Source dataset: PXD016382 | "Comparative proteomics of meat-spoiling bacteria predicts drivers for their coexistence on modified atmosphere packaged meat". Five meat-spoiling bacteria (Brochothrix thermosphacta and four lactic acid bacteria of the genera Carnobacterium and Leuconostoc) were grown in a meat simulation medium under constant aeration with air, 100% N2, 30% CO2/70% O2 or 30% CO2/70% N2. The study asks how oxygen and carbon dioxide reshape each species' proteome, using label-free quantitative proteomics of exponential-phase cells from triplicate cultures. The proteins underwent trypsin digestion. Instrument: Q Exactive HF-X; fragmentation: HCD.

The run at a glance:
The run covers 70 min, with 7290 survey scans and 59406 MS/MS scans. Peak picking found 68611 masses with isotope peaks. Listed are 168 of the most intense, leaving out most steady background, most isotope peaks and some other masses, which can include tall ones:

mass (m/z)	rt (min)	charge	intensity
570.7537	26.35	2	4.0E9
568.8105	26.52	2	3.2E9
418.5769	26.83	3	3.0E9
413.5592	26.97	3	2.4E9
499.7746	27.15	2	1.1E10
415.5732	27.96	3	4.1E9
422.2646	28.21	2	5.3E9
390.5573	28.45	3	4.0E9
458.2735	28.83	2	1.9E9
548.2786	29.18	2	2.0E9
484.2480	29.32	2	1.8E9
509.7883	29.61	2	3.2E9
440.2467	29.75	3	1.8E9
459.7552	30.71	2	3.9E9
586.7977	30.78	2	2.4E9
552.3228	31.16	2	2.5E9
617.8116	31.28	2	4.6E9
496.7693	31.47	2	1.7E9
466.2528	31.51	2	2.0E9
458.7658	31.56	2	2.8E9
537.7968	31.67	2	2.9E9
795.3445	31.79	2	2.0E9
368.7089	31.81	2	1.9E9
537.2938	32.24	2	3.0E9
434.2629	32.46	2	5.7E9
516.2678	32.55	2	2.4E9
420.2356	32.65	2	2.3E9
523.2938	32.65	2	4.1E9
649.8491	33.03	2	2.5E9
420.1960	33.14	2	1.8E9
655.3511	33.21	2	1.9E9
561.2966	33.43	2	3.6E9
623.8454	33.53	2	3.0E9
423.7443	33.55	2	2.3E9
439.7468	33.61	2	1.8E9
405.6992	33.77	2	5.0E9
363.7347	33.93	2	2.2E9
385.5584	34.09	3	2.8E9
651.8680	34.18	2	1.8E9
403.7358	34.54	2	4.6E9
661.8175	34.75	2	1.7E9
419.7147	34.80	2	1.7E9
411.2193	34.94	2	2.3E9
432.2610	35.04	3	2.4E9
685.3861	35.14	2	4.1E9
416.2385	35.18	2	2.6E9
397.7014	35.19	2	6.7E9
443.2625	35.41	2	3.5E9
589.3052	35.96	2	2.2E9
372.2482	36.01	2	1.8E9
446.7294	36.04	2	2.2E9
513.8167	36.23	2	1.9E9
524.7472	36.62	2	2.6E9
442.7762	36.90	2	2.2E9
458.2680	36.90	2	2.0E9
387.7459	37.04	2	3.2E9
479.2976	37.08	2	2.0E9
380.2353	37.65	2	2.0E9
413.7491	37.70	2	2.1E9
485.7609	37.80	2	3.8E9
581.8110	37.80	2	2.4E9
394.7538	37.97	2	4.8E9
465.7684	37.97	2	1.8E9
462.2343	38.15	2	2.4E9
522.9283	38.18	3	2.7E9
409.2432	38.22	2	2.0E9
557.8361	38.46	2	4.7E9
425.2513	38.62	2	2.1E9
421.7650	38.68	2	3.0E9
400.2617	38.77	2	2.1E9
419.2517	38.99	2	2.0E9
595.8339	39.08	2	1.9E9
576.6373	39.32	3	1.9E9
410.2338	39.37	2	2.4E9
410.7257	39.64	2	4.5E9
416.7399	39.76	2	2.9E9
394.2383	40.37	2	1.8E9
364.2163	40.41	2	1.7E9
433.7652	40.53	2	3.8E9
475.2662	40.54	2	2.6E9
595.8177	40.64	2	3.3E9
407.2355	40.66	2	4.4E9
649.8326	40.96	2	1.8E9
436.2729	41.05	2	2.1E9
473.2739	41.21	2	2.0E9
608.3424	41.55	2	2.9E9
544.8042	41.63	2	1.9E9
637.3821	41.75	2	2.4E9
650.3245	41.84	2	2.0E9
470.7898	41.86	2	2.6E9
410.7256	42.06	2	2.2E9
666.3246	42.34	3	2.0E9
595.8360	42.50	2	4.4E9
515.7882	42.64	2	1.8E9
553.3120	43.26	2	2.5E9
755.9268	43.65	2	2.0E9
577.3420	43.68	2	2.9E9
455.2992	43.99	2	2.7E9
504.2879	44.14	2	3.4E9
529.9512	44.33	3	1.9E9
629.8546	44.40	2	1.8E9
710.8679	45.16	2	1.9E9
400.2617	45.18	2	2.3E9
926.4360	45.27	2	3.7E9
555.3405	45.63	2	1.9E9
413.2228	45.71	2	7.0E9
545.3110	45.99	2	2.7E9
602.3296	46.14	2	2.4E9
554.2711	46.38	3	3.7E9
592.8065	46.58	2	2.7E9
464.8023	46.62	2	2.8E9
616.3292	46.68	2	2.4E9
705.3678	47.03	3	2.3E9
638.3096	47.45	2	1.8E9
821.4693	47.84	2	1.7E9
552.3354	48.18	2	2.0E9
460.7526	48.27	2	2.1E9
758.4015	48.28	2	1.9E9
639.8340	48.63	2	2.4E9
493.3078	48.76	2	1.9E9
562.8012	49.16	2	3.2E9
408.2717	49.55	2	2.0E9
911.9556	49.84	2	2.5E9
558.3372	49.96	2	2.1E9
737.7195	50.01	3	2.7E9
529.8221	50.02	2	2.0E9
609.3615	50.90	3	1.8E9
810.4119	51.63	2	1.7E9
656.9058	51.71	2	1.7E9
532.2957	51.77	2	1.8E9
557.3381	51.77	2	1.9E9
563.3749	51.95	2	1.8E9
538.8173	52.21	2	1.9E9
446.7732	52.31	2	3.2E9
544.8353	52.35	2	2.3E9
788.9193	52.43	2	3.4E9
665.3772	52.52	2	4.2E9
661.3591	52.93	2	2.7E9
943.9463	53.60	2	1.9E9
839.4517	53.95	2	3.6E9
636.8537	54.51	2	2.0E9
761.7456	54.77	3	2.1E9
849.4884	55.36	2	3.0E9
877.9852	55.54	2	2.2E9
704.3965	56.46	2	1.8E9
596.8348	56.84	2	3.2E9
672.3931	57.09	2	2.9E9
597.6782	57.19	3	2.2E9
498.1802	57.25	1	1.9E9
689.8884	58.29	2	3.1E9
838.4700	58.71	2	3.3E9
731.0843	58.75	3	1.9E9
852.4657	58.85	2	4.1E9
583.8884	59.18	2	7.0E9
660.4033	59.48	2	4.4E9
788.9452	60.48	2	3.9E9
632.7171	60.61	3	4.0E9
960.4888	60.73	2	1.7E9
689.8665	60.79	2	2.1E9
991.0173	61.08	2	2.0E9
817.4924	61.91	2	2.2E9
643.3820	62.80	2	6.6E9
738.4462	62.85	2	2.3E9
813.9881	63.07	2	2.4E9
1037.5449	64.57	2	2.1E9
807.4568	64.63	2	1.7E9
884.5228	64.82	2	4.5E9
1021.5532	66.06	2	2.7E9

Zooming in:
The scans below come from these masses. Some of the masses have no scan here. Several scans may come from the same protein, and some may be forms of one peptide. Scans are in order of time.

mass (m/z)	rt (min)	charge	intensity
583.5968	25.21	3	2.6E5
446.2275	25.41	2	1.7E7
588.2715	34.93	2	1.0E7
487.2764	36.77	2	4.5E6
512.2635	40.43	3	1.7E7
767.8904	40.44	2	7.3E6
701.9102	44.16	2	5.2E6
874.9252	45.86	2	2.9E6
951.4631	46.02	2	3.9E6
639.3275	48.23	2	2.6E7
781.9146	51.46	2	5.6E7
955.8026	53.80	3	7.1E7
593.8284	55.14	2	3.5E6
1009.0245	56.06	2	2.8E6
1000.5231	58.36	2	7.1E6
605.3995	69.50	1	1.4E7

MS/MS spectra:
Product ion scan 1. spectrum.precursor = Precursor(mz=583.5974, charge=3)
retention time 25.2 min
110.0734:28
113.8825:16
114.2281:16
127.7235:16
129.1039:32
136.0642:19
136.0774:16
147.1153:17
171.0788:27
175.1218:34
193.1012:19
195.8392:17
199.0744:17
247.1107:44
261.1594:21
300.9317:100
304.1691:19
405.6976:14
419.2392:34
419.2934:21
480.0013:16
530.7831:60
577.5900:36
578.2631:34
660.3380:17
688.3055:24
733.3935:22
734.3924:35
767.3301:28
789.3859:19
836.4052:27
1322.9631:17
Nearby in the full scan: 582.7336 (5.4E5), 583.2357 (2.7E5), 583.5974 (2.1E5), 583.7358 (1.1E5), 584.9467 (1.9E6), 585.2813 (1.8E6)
Top candidate: no peptide assigned

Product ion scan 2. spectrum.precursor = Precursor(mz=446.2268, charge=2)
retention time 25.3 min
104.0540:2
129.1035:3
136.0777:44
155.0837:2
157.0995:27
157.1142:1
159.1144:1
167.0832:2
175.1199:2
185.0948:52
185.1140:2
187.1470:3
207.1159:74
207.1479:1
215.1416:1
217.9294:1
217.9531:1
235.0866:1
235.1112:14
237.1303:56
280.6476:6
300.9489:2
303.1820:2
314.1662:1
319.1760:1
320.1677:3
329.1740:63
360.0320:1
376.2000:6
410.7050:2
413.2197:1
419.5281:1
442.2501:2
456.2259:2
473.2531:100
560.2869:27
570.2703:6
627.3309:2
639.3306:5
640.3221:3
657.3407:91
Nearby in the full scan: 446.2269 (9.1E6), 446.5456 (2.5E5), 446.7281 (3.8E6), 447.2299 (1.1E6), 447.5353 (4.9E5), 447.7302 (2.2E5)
Top candidate: AYPSPGSGR
How sure: 99%
Alternative assignments: none close
From: Carbamoyl phosphate synthase small chain (pyrAA, A0A1D2JX70)
Assignments:
175.12	y1
319.18	y3
376.20	y4
473.25	y5
237.13	y5++
560.29	y6
280.65	y6++
657.34	y7
329.17	y7++
410.71	y8++
235.11	b2
456.23	y5-NH3
639.33	y7-H2O
320.17	y7-H2O++
207.12	a2
155.08	int(PG)
157.10	int(PS-CO)
167.08	int(PS-H2O)
185.09	int(PS)
136.08	imm(Y)

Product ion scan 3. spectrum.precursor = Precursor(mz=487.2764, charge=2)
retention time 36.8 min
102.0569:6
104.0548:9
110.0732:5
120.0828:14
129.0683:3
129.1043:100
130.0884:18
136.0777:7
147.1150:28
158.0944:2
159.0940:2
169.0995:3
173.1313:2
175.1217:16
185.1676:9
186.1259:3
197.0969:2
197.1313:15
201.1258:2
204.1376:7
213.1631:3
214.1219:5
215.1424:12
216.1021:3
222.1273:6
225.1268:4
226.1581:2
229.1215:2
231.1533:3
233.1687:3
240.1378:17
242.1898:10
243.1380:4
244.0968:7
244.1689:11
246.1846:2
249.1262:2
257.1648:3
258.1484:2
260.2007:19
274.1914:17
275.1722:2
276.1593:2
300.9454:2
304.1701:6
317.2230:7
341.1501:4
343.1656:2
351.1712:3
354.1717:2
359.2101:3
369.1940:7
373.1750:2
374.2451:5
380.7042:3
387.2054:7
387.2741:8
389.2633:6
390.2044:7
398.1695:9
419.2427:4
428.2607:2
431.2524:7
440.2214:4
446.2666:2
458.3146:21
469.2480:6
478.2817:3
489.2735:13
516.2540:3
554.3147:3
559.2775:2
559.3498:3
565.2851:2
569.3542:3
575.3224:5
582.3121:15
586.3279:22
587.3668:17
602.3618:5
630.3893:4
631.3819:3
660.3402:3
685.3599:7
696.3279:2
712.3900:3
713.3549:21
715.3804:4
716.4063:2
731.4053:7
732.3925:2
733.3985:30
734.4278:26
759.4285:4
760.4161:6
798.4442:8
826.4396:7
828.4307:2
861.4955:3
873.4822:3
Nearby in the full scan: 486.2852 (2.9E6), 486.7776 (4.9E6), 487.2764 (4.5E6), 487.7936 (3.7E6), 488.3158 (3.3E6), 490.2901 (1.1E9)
Top candidate: KENLINDK
How sure: 70%
Alternative assignments: none close
From: DNA polymerase I (polA, A0AAW8R8W9, Carnobacterium divergens), if the peptide is right
Assignments:
147.12	y1
489.27	y4
602.36	y5
716.41	y6
258.15	b2
243.14	b4++
129.10	y1-H2O
130.09	y1-NH3
828.43	y7-NH3
240.14	b2-H2O
102.06	imm(E)
Apparently also in the isolation window: ADGVIIAADK [z=2] - b3 244.10, b4 343.17, y6 630.39, b9 826.44

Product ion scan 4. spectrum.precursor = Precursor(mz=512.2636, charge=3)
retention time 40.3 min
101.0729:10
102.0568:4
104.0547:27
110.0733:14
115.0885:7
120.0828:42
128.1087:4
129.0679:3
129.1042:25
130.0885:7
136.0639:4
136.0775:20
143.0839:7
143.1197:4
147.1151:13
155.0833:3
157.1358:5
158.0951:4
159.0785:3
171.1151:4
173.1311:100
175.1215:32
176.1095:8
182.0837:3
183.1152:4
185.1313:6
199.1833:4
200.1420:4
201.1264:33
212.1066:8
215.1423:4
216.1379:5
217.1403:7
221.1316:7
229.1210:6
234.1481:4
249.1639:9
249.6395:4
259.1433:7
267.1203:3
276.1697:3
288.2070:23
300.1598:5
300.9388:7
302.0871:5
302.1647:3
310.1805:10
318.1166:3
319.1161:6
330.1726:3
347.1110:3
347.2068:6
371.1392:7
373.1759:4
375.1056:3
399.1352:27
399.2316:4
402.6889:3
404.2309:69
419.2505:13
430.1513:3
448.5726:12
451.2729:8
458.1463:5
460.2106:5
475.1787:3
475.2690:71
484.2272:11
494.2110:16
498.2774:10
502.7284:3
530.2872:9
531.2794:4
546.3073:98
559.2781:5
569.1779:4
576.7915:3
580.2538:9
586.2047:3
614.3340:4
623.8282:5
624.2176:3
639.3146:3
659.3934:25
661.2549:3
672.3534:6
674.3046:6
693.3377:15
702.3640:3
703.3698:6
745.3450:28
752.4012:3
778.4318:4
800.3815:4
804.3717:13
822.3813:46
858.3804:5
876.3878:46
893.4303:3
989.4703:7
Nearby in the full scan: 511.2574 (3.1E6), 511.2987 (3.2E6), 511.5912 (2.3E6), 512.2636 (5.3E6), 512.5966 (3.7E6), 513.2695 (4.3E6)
Top candidate: SKEDVDAMIAAGATR
How sure: 99%
Alternative assignments: none close
From: Deoxyribose-phosphate aldolase (deoC, A0A1D2K9D2)
Assignments:
175.12	y1
276.17	y2
347.21	y3
404.23	y4
475.27	y5
546.31	y6
659.39	y7
216.14	b2
460.21	b4
559.28	b5
674.30	b6
745.35	b7
373.18	b7++
876.39	b8
989.47	b9
158.10	y1-NH3
259.14	y2-NH3
858.38	b8-H2O
318.12	int(DAM)
102.06	imm(E)
104.05	imm(M)

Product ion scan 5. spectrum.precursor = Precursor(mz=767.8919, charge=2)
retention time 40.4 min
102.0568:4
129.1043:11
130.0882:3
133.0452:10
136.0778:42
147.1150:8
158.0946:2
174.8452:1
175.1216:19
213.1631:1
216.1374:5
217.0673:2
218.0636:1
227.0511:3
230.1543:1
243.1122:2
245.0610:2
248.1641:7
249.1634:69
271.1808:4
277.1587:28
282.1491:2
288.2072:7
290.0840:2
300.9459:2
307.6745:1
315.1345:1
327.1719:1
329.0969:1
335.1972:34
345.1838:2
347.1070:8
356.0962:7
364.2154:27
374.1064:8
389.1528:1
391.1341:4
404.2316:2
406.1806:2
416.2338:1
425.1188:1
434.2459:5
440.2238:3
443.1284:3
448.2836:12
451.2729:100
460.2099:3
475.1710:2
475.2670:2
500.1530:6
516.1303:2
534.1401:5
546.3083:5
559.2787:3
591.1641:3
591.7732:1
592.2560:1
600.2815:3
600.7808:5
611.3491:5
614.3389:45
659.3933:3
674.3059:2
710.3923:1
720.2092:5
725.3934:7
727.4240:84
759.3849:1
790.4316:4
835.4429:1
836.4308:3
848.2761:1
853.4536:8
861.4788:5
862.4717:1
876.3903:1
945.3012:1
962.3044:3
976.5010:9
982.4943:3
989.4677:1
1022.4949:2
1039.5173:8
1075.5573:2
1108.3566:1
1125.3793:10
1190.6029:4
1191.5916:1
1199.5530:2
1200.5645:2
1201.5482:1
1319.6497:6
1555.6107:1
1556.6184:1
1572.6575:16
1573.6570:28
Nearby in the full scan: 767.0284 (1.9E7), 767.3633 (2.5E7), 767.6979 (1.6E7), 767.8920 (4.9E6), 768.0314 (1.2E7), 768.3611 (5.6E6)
Same neutral mass as scan 4, at another charge and at about the same time. The peaks in common include that scan's b6, b8, b9, y1, y4, y5, y6 and y7.
Top candidate: SKEDVDAMIAAGATR
How sure: 90%
Alternative assignments: none close
From: Deoxyribose-phosphate aldolase (deoC, A0A1D2K9D2)
Assignments:
175.12	y1
404.23	y4
475.27	y5
546.31	y6
659.39	y7
790.43	y8
861.48	y9
976.50	y10
1075.56	y11
1190.60	y12
1319.65	y13
216.14	b2
345.18	b3
460.21	b4
559.28	b5
674.31	b6
876.39	b8
989.47	b9
158.09	y1-NH3
327.17	b3-H2O
759.38	precursor-NH3++
102.06	imm(E)

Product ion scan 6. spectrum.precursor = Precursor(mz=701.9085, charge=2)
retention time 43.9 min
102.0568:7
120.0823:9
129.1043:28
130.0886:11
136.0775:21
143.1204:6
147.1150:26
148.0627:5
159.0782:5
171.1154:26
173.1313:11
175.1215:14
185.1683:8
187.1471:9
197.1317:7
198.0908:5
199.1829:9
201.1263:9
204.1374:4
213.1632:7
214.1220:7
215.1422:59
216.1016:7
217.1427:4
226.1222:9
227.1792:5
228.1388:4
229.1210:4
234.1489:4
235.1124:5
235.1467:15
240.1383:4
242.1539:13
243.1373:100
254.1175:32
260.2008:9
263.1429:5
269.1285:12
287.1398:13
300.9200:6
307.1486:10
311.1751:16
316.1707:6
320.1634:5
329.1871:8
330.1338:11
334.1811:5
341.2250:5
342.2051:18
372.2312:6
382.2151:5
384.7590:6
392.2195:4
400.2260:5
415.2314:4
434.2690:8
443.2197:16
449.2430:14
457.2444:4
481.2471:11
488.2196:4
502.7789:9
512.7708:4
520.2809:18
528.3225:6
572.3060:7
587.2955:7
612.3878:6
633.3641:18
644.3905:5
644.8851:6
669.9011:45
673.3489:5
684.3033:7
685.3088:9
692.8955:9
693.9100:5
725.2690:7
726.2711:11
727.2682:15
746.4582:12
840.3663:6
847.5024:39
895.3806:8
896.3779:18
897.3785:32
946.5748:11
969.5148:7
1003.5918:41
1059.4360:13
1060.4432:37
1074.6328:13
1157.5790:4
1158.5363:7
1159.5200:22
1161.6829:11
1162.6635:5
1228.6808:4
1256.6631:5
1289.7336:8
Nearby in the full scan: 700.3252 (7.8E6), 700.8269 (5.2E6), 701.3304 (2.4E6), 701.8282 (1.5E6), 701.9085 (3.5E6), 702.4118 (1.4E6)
Top candidate: IGASAGVTIIAGGTSK
How sure: 99%
Alternative assignments: none close
From: Deoxyribose-phosphate aldolase (deoC, A0A1D2K9D2)
Assignments:
147.12	y1
234.15	y2
392.22	y4
449.24	y5
520.28	y6
633.36	y7
746.46	y8
847.50	y9
946.57	y10
1003.59	y11
1074.63	y12
1289.73	y15
171.12	b2
242.15	b3
329.19	b4
400.23	b5
457.24	b6
129.10	y1-H2O
130.09	y1-NH3
311.18	b4-H2O
382.22	b5-H2O
143.12	a2
372.23	a5
198.09	int(GAS-H2O)
216.10	int(GAS)
228.14	int(AGV)
287.14	int(GASA)

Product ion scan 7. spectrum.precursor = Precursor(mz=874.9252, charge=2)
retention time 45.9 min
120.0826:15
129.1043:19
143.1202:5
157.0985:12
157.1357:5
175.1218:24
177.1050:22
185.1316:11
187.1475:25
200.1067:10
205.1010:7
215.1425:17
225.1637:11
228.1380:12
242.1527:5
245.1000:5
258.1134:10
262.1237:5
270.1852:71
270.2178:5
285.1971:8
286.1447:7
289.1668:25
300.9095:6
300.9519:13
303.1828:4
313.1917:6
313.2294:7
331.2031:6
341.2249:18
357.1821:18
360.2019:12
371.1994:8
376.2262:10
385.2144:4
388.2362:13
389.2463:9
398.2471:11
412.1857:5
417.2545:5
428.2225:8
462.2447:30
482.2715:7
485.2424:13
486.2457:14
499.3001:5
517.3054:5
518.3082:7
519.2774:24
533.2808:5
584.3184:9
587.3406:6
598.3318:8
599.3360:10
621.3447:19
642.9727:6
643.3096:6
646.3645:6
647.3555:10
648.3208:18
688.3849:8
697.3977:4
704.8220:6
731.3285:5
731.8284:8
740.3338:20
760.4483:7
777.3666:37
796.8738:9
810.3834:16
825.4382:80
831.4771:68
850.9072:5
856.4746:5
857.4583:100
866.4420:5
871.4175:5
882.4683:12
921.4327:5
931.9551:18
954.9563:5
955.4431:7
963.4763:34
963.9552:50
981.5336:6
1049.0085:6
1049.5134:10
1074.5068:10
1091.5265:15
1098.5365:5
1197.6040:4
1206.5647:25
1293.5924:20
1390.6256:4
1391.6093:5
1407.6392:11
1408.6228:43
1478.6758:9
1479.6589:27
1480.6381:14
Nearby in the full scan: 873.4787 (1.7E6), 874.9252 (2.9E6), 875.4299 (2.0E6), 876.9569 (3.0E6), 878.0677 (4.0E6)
Top candidate: GVIAN(+0.98)SDQSVEEMVNR
How sure: 99%
Alternative assignments: none close
From: Carbamoyl phosphate synthase small chain (pyrAA, A0A1D2JX70)
Assignments:
175.12	y1
289.17	y2
388.24	y3
519.28	y4
648.32	y5
777.37	y6
963.48	y8
1091.53	y9
1206.56	y10
1293.59	y11
1408.62	y12
704.82	y12++
1479.66	y13
740.33	y13++
796.87	y14++
157.10	b2
270.19	b3
341.22	b4
1074.51	y9-NH3
1390.63	y12-H2O
1391.61	y12-NH3
731.33	y13-H2O++
731.83	y13-NH3++
955.44	b10-NH3
129.10	a2
313.23	a4

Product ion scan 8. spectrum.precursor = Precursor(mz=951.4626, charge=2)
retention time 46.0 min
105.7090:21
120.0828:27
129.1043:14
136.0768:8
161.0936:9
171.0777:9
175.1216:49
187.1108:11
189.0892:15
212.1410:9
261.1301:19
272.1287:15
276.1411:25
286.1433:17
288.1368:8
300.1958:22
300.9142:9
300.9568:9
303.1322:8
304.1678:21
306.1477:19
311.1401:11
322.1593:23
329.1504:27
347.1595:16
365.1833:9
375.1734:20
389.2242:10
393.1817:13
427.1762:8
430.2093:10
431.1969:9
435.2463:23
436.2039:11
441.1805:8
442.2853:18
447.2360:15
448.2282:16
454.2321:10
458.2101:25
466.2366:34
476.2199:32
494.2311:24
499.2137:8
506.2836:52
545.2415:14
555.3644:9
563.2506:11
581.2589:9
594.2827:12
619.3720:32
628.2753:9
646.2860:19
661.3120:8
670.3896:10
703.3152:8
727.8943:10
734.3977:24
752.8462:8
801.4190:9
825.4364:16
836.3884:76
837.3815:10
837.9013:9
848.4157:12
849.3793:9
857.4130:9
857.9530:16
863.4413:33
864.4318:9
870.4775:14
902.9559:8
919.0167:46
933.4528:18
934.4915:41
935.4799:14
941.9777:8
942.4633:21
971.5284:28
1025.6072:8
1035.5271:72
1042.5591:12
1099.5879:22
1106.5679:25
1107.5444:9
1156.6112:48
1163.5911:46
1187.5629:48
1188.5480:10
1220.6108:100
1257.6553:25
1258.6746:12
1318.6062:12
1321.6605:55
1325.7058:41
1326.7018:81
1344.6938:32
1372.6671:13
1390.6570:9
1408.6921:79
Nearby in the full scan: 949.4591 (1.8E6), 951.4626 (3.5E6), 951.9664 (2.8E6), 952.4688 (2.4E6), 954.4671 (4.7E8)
Top candidate: TSTGFSTGGATAEDIALM(+15.99)R
How sure: 99%
Alternative assignments: none close
From: Deoxyribose-phosphate aldolase (deoC, A0A1D2K9D2)
Assignments:
175.12	y1
322.16	y2
435.25	y3
506.28	y4
619.37	y5
734.40	y6
863.44	y7
1035.53	y9
1106.57	y10
1163.59	y11
1220.61	y12
1321.66	y13
1408.69	y14
857.41	y17++
189.09	b2
347.16	b4
494.23	b5
581.26	b6
442.29	y4-CH4SO
870.48	y8-CH4SO
971.53	y9-CH4SO
1099.59	y11-CH4SO
1156.61	y12-CH4SO
1257.66	y13-CH4SO
1344.69	y14-CH4SO
848.42	y17-H2O++
171.08	b2-H2O
272.13	b3-H2O
329.15	b4-H2O
476.22	b5-H2O
563.25	b6-H2O
849.38	b10-H2O
161.09	a2
466.24	a5
942.46	precursor-H2O++
288.14	int(TGF-H2O)
303.13	int(STGG)
306.15	int(TGF)
393.18	int(STGF)
120.08	imm(F)

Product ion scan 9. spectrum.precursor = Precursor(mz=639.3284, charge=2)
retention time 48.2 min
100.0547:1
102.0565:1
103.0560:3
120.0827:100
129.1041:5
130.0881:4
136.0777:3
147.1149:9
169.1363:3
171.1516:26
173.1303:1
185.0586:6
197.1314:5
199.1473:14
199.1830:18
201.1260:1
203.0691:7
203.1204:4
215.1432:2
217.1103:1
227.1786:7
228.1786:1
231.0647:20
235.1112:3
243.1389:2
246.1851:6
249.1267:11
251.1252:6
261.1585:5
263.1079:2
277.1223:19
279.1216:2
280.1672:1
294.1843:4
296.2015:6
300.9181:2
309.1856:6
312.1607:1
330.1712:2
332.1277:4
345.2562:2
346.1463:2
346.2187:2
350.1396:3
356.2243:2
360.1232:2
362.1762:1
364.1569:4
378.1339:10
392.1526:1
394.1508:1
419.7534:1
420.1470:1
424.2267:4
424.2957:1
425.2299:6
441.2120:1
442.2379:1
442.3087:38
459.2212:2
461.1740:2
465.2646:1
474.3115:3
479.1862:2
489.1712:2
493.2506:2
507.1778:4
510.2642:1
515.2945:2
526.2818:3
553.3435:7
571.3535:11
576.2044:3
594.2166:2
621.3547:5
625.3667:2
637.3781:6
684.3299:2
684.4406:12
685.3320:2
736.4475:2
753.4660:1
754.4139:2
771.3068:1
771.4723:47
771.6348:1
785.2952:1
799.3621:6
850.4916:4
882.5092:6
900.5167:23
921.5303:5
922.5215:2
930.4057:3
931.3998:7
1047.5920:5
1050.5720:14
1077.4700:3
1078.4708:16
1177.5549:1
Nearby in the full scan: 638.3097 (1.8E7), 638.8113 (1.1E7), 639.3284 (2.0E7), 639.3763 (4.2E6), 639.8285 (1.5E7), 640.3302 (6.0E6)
Top candidate: DDFESIEPVVK
How sure: 99%
Alternative assignments: none close
From: Carbamoyl phosphate synthase small chain (pyrAA, A0A1D2JX70)
Assignments:
147.11	y1
246.19	y2
345.26	y3
442.31	y4
571.35	y5
684.44	y6
771.47	y7
900.52	y8
1047.59	y9
231.06	b2
378.13	b3
507.18	b4
594.22	b5
129.10	y1-H2O
130.09	y1-NH3
424.30	y4-H2O
553.34	y5-H2O
753.47	y7-H2O
882.51	y8-H2O
515.29	y9-H2O++
360.12	b3-H2O
489.17	b4-H2O
576.20	b5-H2O
203.07	a2
350.14	a3
479.19	a4
169.14	int(PV-CO)
173.13	int(SI-CO)
197.13	int(PV)
201.13	int(SI)
215.14	int(IE-CO)
235.11	int(DF-CO)
243.14	int(IE)
249.13	int(FE-CO)
263.11	int(DF)
277.12	int(FE)
296.20	int(PVV)
312.16	int(ESI-H2O)
330.17	int(ESI)
346.15	int(FES-H2O)
364.16	int(FES)
392.15	int(DFE)
102.06	imm(E)
120.08	imm(F)
Apparently also in the isolation window: VVFMDSSTDFK [z=2] - b2 199.15, y2 294.18, b3 346.22, y4 510.26, y6 684.33, y7 799.36, y8 930.41, y9 1077.47

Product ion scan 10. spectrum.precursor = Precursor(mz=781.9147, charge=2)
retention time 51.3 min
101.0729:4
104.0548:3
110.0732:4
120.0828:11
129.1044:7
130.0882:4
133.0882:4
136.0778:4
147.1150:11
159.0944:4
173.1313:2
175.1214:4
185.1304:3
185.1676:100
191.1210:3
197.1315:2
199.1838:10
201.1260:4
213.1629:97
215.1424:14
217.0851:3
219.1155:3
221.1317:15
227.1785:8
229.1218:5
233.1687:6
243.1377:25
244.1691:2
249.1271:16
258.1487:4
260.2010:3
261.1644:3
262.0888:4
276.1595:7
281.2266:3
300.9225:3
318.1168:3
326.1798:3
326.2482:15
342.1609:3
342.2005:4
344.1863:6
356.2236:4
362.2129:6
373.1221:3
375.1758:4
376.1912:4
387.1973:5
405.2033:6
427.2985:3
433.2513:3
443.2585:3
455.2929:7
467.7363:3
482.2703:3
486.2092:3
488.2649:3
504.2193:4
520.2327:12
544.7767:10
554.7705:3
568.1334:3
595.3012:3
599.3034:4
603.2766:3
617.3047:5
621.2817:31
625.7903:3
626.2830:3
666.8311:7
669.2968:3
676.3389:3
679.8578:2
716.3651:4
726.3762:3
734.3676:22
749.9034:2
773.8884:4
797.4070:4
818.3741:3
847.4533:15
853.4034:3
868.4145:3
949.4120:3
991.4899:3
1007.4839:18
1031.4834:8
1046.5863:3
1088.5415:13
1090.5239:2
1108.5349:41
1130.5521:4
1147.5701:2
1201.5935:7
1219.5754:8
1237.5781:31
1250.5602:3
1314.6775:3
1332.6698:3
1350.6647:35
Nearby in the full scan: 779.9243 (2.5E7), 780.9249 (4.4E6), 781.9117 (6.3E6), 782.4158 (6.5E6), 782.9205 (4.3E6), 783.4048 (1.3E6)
Top candidate: VIIETC(+57.02)LLTDEEK
How sure: 99%
Alternative assignments: none close
From: Deoxyribose-phosphate aldolase (deoC, A0A1D2K9D2)
Assignments:
147.12	y1
276.16	y2
405.20	y3
520.23	y4
621.28	y5
734.37	y6
847.45	y7
1007.48	y8
1108.53	y9
554.77	y9++
1237.58	y10
1350.66	y11
213.16	b2
326.25	b3
455.29	b4
129.10	y1-H2O
130.09	y1-NH3
258.15	y2-H2O
387.20	y3-H2O
603.28	y5-H2O
1090.52	y9-H2O
1219.58	y10-H2O
666.83	y11-H2O++
185.17	a2
427.30	a4
197.13	int(LT-H2O)
199.18	int(II-CO)
215.14	int(LT)
217.09	int(TD)
227.18	int(II)
243.14	int(IE)
262.09	int(TC(+57.02))
344.19	int(IET)
356.22	int(IIE)
375.18	int(TC(+57.02)L)
443.26	int(LLTD)
504.22	int(IETC(+57.02))

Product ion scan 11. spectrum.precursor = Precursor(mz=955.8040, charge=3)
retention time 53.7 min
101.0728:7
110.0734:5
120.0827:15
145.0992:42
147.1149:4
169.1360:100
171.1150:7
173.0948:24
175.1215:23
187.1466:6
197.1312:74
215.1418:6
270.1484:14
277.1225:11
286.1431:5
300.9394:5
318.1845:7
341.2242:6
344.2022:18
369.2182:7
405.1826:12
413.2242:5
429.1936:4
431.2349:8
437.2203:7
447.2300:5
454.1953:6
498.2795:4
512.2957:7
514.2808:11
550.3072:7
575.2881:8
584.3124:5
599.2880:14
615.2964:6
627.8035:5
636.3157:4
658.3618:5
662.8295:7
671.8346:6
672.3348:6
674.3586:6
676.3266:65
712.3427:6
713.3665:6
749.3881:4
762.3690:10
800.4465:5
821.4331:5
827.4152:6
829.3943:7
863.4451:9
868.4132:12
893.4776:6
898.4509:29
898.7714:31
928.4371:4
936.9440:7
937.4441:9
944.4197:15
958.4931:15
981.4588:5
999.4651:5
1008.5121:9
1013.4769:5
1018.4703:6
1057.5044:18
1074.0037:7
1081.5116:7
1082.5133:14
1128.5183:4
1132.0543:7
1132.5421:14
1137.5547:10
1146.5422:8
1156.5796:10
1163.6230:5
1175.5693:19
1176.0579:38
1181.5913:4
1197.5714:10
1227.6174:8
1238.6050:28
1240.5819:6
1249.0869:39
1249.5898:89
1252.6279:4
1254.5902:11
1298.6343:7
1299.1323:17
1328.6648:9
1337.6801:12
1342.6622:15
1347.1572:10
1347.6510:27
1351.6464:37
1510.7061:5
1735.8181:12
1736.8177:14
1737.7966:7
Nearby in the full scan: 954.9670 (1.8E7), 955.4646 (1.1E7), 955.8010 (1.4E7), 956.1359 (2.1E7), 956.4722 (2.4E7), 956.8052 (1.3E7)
Top candidate: TAPVFSVQYHPESAPGPSDANYLFDR
How sure: 99%
Alternative assignments: none close
From: Carbamoyl phosphate synthase small chain (pyrAA, A0A1D2JX70)
Assignments:
175.12	y1
437.22	y3
550.31	y4
713.37	y5
827.42	y6
898.45	y7
1013.48	y8
1197.57	y10
599.29	y10++
1254.59	y11
627.80	y11++
1351.65	y12
676.33	y12++
1735.82	y16
868.41	y16++
936.94	y17++
1018.47	y18++
1082.51	y19++
1132.05	y20++
1175.57	y21++
1249.09	y22++
1298.63	y23++
1347.16	y24++
173.09	b2
270.15	b3
369.22	b4
1227.62	b11
928.44	y17-NH3++
1074.00	y19-NH3++
1240.58	y22-NH3++
498.28	b5-H2O
145.10	a2
341.22	a4
344.20	int(PVF)
429.19	int(QYH)
431.23	int(PVFS)
658.36	int(PVFSVQ)
101.07	imm(Q)
110.07	imm(H)
120.08	imm(F)
937.44	y17++ iso1
1249.59	y22++ iso1
1299.13	y23++ iso1
1347.65	y24++ iso1
1736.82	y16 iso1

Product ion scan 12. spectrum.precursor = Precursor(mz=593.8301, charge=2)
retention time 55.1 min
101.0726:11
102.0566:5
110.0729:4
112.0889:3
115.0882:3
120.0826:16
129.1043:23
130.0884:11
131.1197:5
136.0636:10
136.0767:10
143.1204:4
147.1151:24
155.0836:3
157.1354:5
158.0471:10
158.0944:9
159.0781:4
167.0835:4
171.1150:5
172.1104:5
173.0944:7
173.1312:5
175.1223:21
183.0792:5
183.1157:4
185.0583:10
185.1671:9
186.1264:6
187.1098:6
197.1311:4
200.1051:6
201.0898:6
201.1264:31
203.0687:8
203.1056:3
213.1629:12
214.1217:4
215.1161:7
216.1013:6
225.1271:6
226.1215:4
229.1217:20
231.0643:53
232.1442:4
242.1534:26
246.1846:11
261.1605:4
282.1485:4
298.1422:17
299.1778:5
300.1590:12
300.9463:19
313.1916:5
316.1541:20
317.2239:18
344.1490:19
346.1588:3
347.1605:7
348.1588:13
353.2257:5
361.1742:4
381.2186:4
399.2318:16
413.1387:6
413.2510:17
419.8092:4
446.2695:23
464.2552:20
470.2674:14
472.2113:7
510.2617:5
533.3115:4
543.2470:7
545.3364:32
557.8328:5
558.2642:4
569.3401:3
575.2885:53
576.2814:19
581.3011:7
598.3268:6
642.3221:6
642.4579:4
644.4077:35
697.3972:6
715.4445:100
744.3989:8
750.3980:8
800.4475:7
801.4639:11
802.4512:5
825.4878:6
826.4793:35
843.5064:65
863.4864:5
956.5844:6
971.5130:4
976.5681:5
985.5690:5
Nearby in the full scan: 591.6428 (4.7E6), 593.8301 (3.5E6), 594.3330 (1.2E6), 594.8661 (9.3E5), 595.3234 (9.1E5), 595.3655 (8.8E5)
Top candidate: N(+0.98)DIQAVVEAVK
How sure: 98%
Alternative assignments: none close
From: Deoxyribose-phosphate aldolase (deoC, A0A1D2K9D2)
Assignments:
147.12	y1
246.18	y2
317.22	y3
446.27	y4
545.34	y5
644.41	y6
715.44	y7
843.51	y8
956.58	y9
231.06	b2
344.15	b3
472.21	b4
543.25	b5
642.32	b6
129.10	y1-H2O
130.09	y1-NH3
825.49	y8-H2O
826.48	y8-NH3
413.25	y8-H2O++
203.07	a2
316.15	a3
143.12	int(AV-CO)
171.12	int(AV)
172.11	int(QA-CO)
173.09	int(EA-CO)
183.08	int(EA-H2O)
200.11	int(QA)
201.09	int(EA)
201.13	int(DI-CO)
229.12	int(DI)
242.15	int(IQ)
282.15	int(VEA-H2O)
299.18	int(QAV)
300.16	int(VEA)
313.19	int(IQA)
399.23	int(AVVE)
101.07	imm(Q)
102.06	imm(E)

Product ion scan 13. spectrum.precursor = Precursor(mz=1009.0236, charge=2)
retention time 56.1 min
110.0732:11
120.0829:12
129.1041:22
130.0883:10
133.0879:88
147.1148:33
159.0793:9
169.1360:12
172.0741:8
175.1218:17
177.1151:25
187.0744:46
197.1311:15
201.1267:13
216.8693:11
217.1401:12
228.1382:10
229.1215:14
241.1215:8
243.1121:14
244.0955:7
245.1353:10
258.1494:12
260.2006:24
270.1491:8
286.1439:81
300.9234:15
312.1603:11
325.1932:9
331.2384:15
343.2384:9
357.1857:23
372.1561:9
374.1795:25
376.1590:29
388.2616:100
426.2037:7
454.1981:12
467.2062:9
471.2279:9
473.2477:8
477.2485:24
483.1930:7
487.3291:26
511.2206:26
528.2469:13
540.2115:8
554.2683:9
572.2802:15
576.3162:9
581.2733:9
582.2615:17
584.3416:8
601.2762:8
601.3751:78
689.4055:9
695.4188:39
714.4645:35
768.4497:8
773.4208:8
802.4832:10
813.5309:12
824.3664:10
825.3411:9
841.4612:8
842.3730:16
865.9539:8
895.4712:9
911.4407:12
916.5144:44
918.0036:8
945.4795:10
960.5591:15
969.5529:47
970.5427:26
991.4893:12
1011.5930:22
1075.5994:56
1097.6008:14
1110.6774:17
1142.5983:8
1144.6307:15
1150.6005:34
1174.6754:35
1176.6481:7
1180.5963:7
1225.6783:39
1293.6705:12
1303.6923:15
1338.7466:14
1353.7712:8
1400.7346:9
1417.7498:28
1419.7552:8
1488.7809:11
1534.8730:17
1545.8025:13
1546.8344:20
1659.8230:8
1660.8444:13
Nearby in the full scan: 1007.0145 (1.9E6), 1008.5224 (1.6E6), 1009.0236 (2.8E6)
Top candidate: DAVANGANEVDM(+15.99)VINVGALK picked at isotope +1
How sure: 99%
Alternative assignments: none close
From: Deoxyribose-phosphate aldolase (deoC, A0A1D2K9D2)
Assignments:
147.11	y1
260.20	y2
331.24	y3
388.26	y4
487.33	y5
601.38	y6
714.46	y7
813.53	y8
960.56	y9
1075.60	y10
1174.68	y11
1303.69	y12
1417.75	y13
1488.78	y14
1545.80	y15
773.42	y15++
865.95	y17++
187.07	b2
286.14	b3
357.19	b4
471.23	b5
528.25	b6
842.37	b9
129.10	y1-H2O
130.09	y1-NH3
584.34	y6-NH3
1011.59	y10-CH4SO
1400.73	y13-NH3
454.20	b5-NH3
511.22	b6-NH3
581.27	b7-H2O
582.26	b7-NH3
824.37	b9-H2O
825.34	b9-NH3
159.08	a2
258.15	a3
172.07	int(NG)
201.13	int(EV-CO)
228.14	int(IN)
229.12	int(EV)
243.11	int(ANG)
244.10	int(NE)
372.16	int(GANE)

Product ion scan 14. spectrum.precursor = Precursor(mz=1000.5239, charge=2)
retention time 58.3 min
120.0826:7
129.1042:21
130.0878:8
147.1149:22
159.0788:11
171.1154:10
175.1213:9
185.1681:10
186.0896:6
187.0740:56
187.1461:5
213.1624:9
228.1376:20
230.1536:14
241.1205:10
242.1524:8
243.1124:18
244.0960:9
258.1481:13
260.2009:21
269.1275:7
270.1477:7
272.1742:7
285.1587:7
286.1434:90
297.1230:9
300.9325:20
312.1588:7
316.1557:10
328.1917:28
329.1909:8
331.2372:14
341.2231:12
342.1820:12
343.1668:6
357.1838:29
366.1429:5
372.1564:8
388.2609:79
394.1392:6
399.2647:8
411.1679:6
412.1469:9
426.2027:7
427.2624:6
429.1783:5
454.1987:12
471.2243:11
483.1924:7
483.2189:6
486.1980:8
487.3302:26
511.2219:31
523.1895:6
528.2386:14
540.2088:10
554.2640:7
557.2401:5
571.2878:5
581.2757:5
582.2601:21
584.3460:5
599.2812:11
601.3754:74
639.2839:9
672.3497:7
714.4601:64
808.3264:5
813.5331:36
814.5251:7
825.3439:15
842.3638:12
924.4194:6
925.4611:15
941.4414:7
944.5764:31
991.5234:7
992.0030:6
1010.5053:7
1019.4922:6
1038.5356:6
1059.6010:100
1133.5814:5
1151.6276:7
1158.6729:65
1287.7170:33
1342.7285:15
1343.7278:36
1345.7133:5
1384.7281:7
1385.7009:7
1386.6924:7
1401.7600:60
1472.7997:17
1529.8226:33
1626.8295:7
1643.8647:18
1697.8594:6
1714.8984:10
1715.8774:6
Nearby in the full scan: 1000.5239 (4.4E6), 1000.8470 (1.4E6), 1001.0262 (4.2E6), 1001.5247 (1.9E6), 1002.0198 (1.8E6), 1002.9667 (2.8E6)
Top candidate: DAVANGANEVDMVINVGALK
How sure: 99%
Alternative assignments: none close
From: Deoxyribose-phosphate aldolase (deoC, A0A1D2K9D2)
Assignments:
147.11	y1
260.20	y2
331.24	y3
388.26	y4
487.33	y5
601.38	y6
714.46	y7
813.53	y8
944.58	y9
1059.60	y10
1158.67	y11
1287.72	y12
1401.76	y13
1472.80	y14
1529.82	y15
1643.86	y16
1714.90	y17
187.07	b2
286.14	b3
357.18	b4
471.22	b5
599.28	b7
941.44	b10
129.10	y1-H2O
130.09	y1-NH3
584.35	y6-NH3
1384.73	y13-NH3
1626.83	y16-NH3
454.20	b5-NH3
511.22	b6-NH3
581.28	b7-H2O
582.26	b7-NH3
825.34	b9-NH3
924.42	b10-NH3
159.08	a2
258.15	a3
571.29	a7
991.52	precursor-H2O++
992.00	precursor-NH3++
171.12	int(AV)
185.17	int(VI-CO)
186.09	int(AN)
213.16	int(VI)
228.14	int(IN)
242.15	int(AVA)
243.11	int(ANG)
244.10	int(NE)
285.16	int(VAN)
341.22	int(VGAL)
342.18	int(VANG)
343.17	int(NEV)
372.16	int(GANE)

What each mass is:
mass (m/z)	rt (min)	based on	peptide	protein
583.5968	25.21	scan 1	unlabelled	-
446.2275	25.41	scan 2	AYPSPGSGR	pyrAA
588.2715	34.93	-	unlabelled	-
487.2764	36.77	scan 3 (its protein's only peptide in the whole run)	KENLINDK (uncertain)	polA, if the peptide is right (rests on one peptide)
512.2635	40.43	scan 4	SKEDVDAMIAAGATR	deoC
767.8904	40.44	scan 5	SKEDVDAMIAAGATR	deoC
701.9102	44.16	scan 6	IGASAGVTIIAGGTSK	deoC
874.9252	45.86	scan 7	GVIAN(+0.98)SDQSVEEMVNR	pyrAA
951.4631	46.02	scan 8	TSTGFSTGGATAEDIALM(+15.99)R	deoC
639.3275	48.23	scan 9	DDFESIEPVVK	pyrAA
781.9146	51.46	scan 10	VIIETC(+57.02)LLTDEEK	deoC
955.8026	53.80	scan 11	TAPVFSVQYHPESAPGPSDANYLFDR	pyrAA
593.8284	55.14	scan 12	N(+0.98)DIQAVVEAVK	deoC
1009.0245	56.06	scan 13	DAVANGANEVDM(+15.99)VINVGALK picked at isotope +1	deoC
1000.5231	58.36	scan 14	DAVANGANEVDMVINVGALK	deoC
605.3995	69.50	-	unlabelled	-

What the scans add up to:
- Scans 2, 7, 9 and 11: 4 peptides of Carbamoyl phosphate synthase small chain (pyrAA, A0A1D2JX70). These scans cover residues 67-77, 129-144, 163-171 and 323-348 of its 363 residues.
- Scans 4, 5, 6, 8, 10, 12, 13 and 14: 6 peptides of Deoxyribose-phosphate aldolase (deoC, A0A1D2K9D2). These scans cover residues 79-98, 107-117, 124-136, 153-171 and 188-218 of its 221 residues.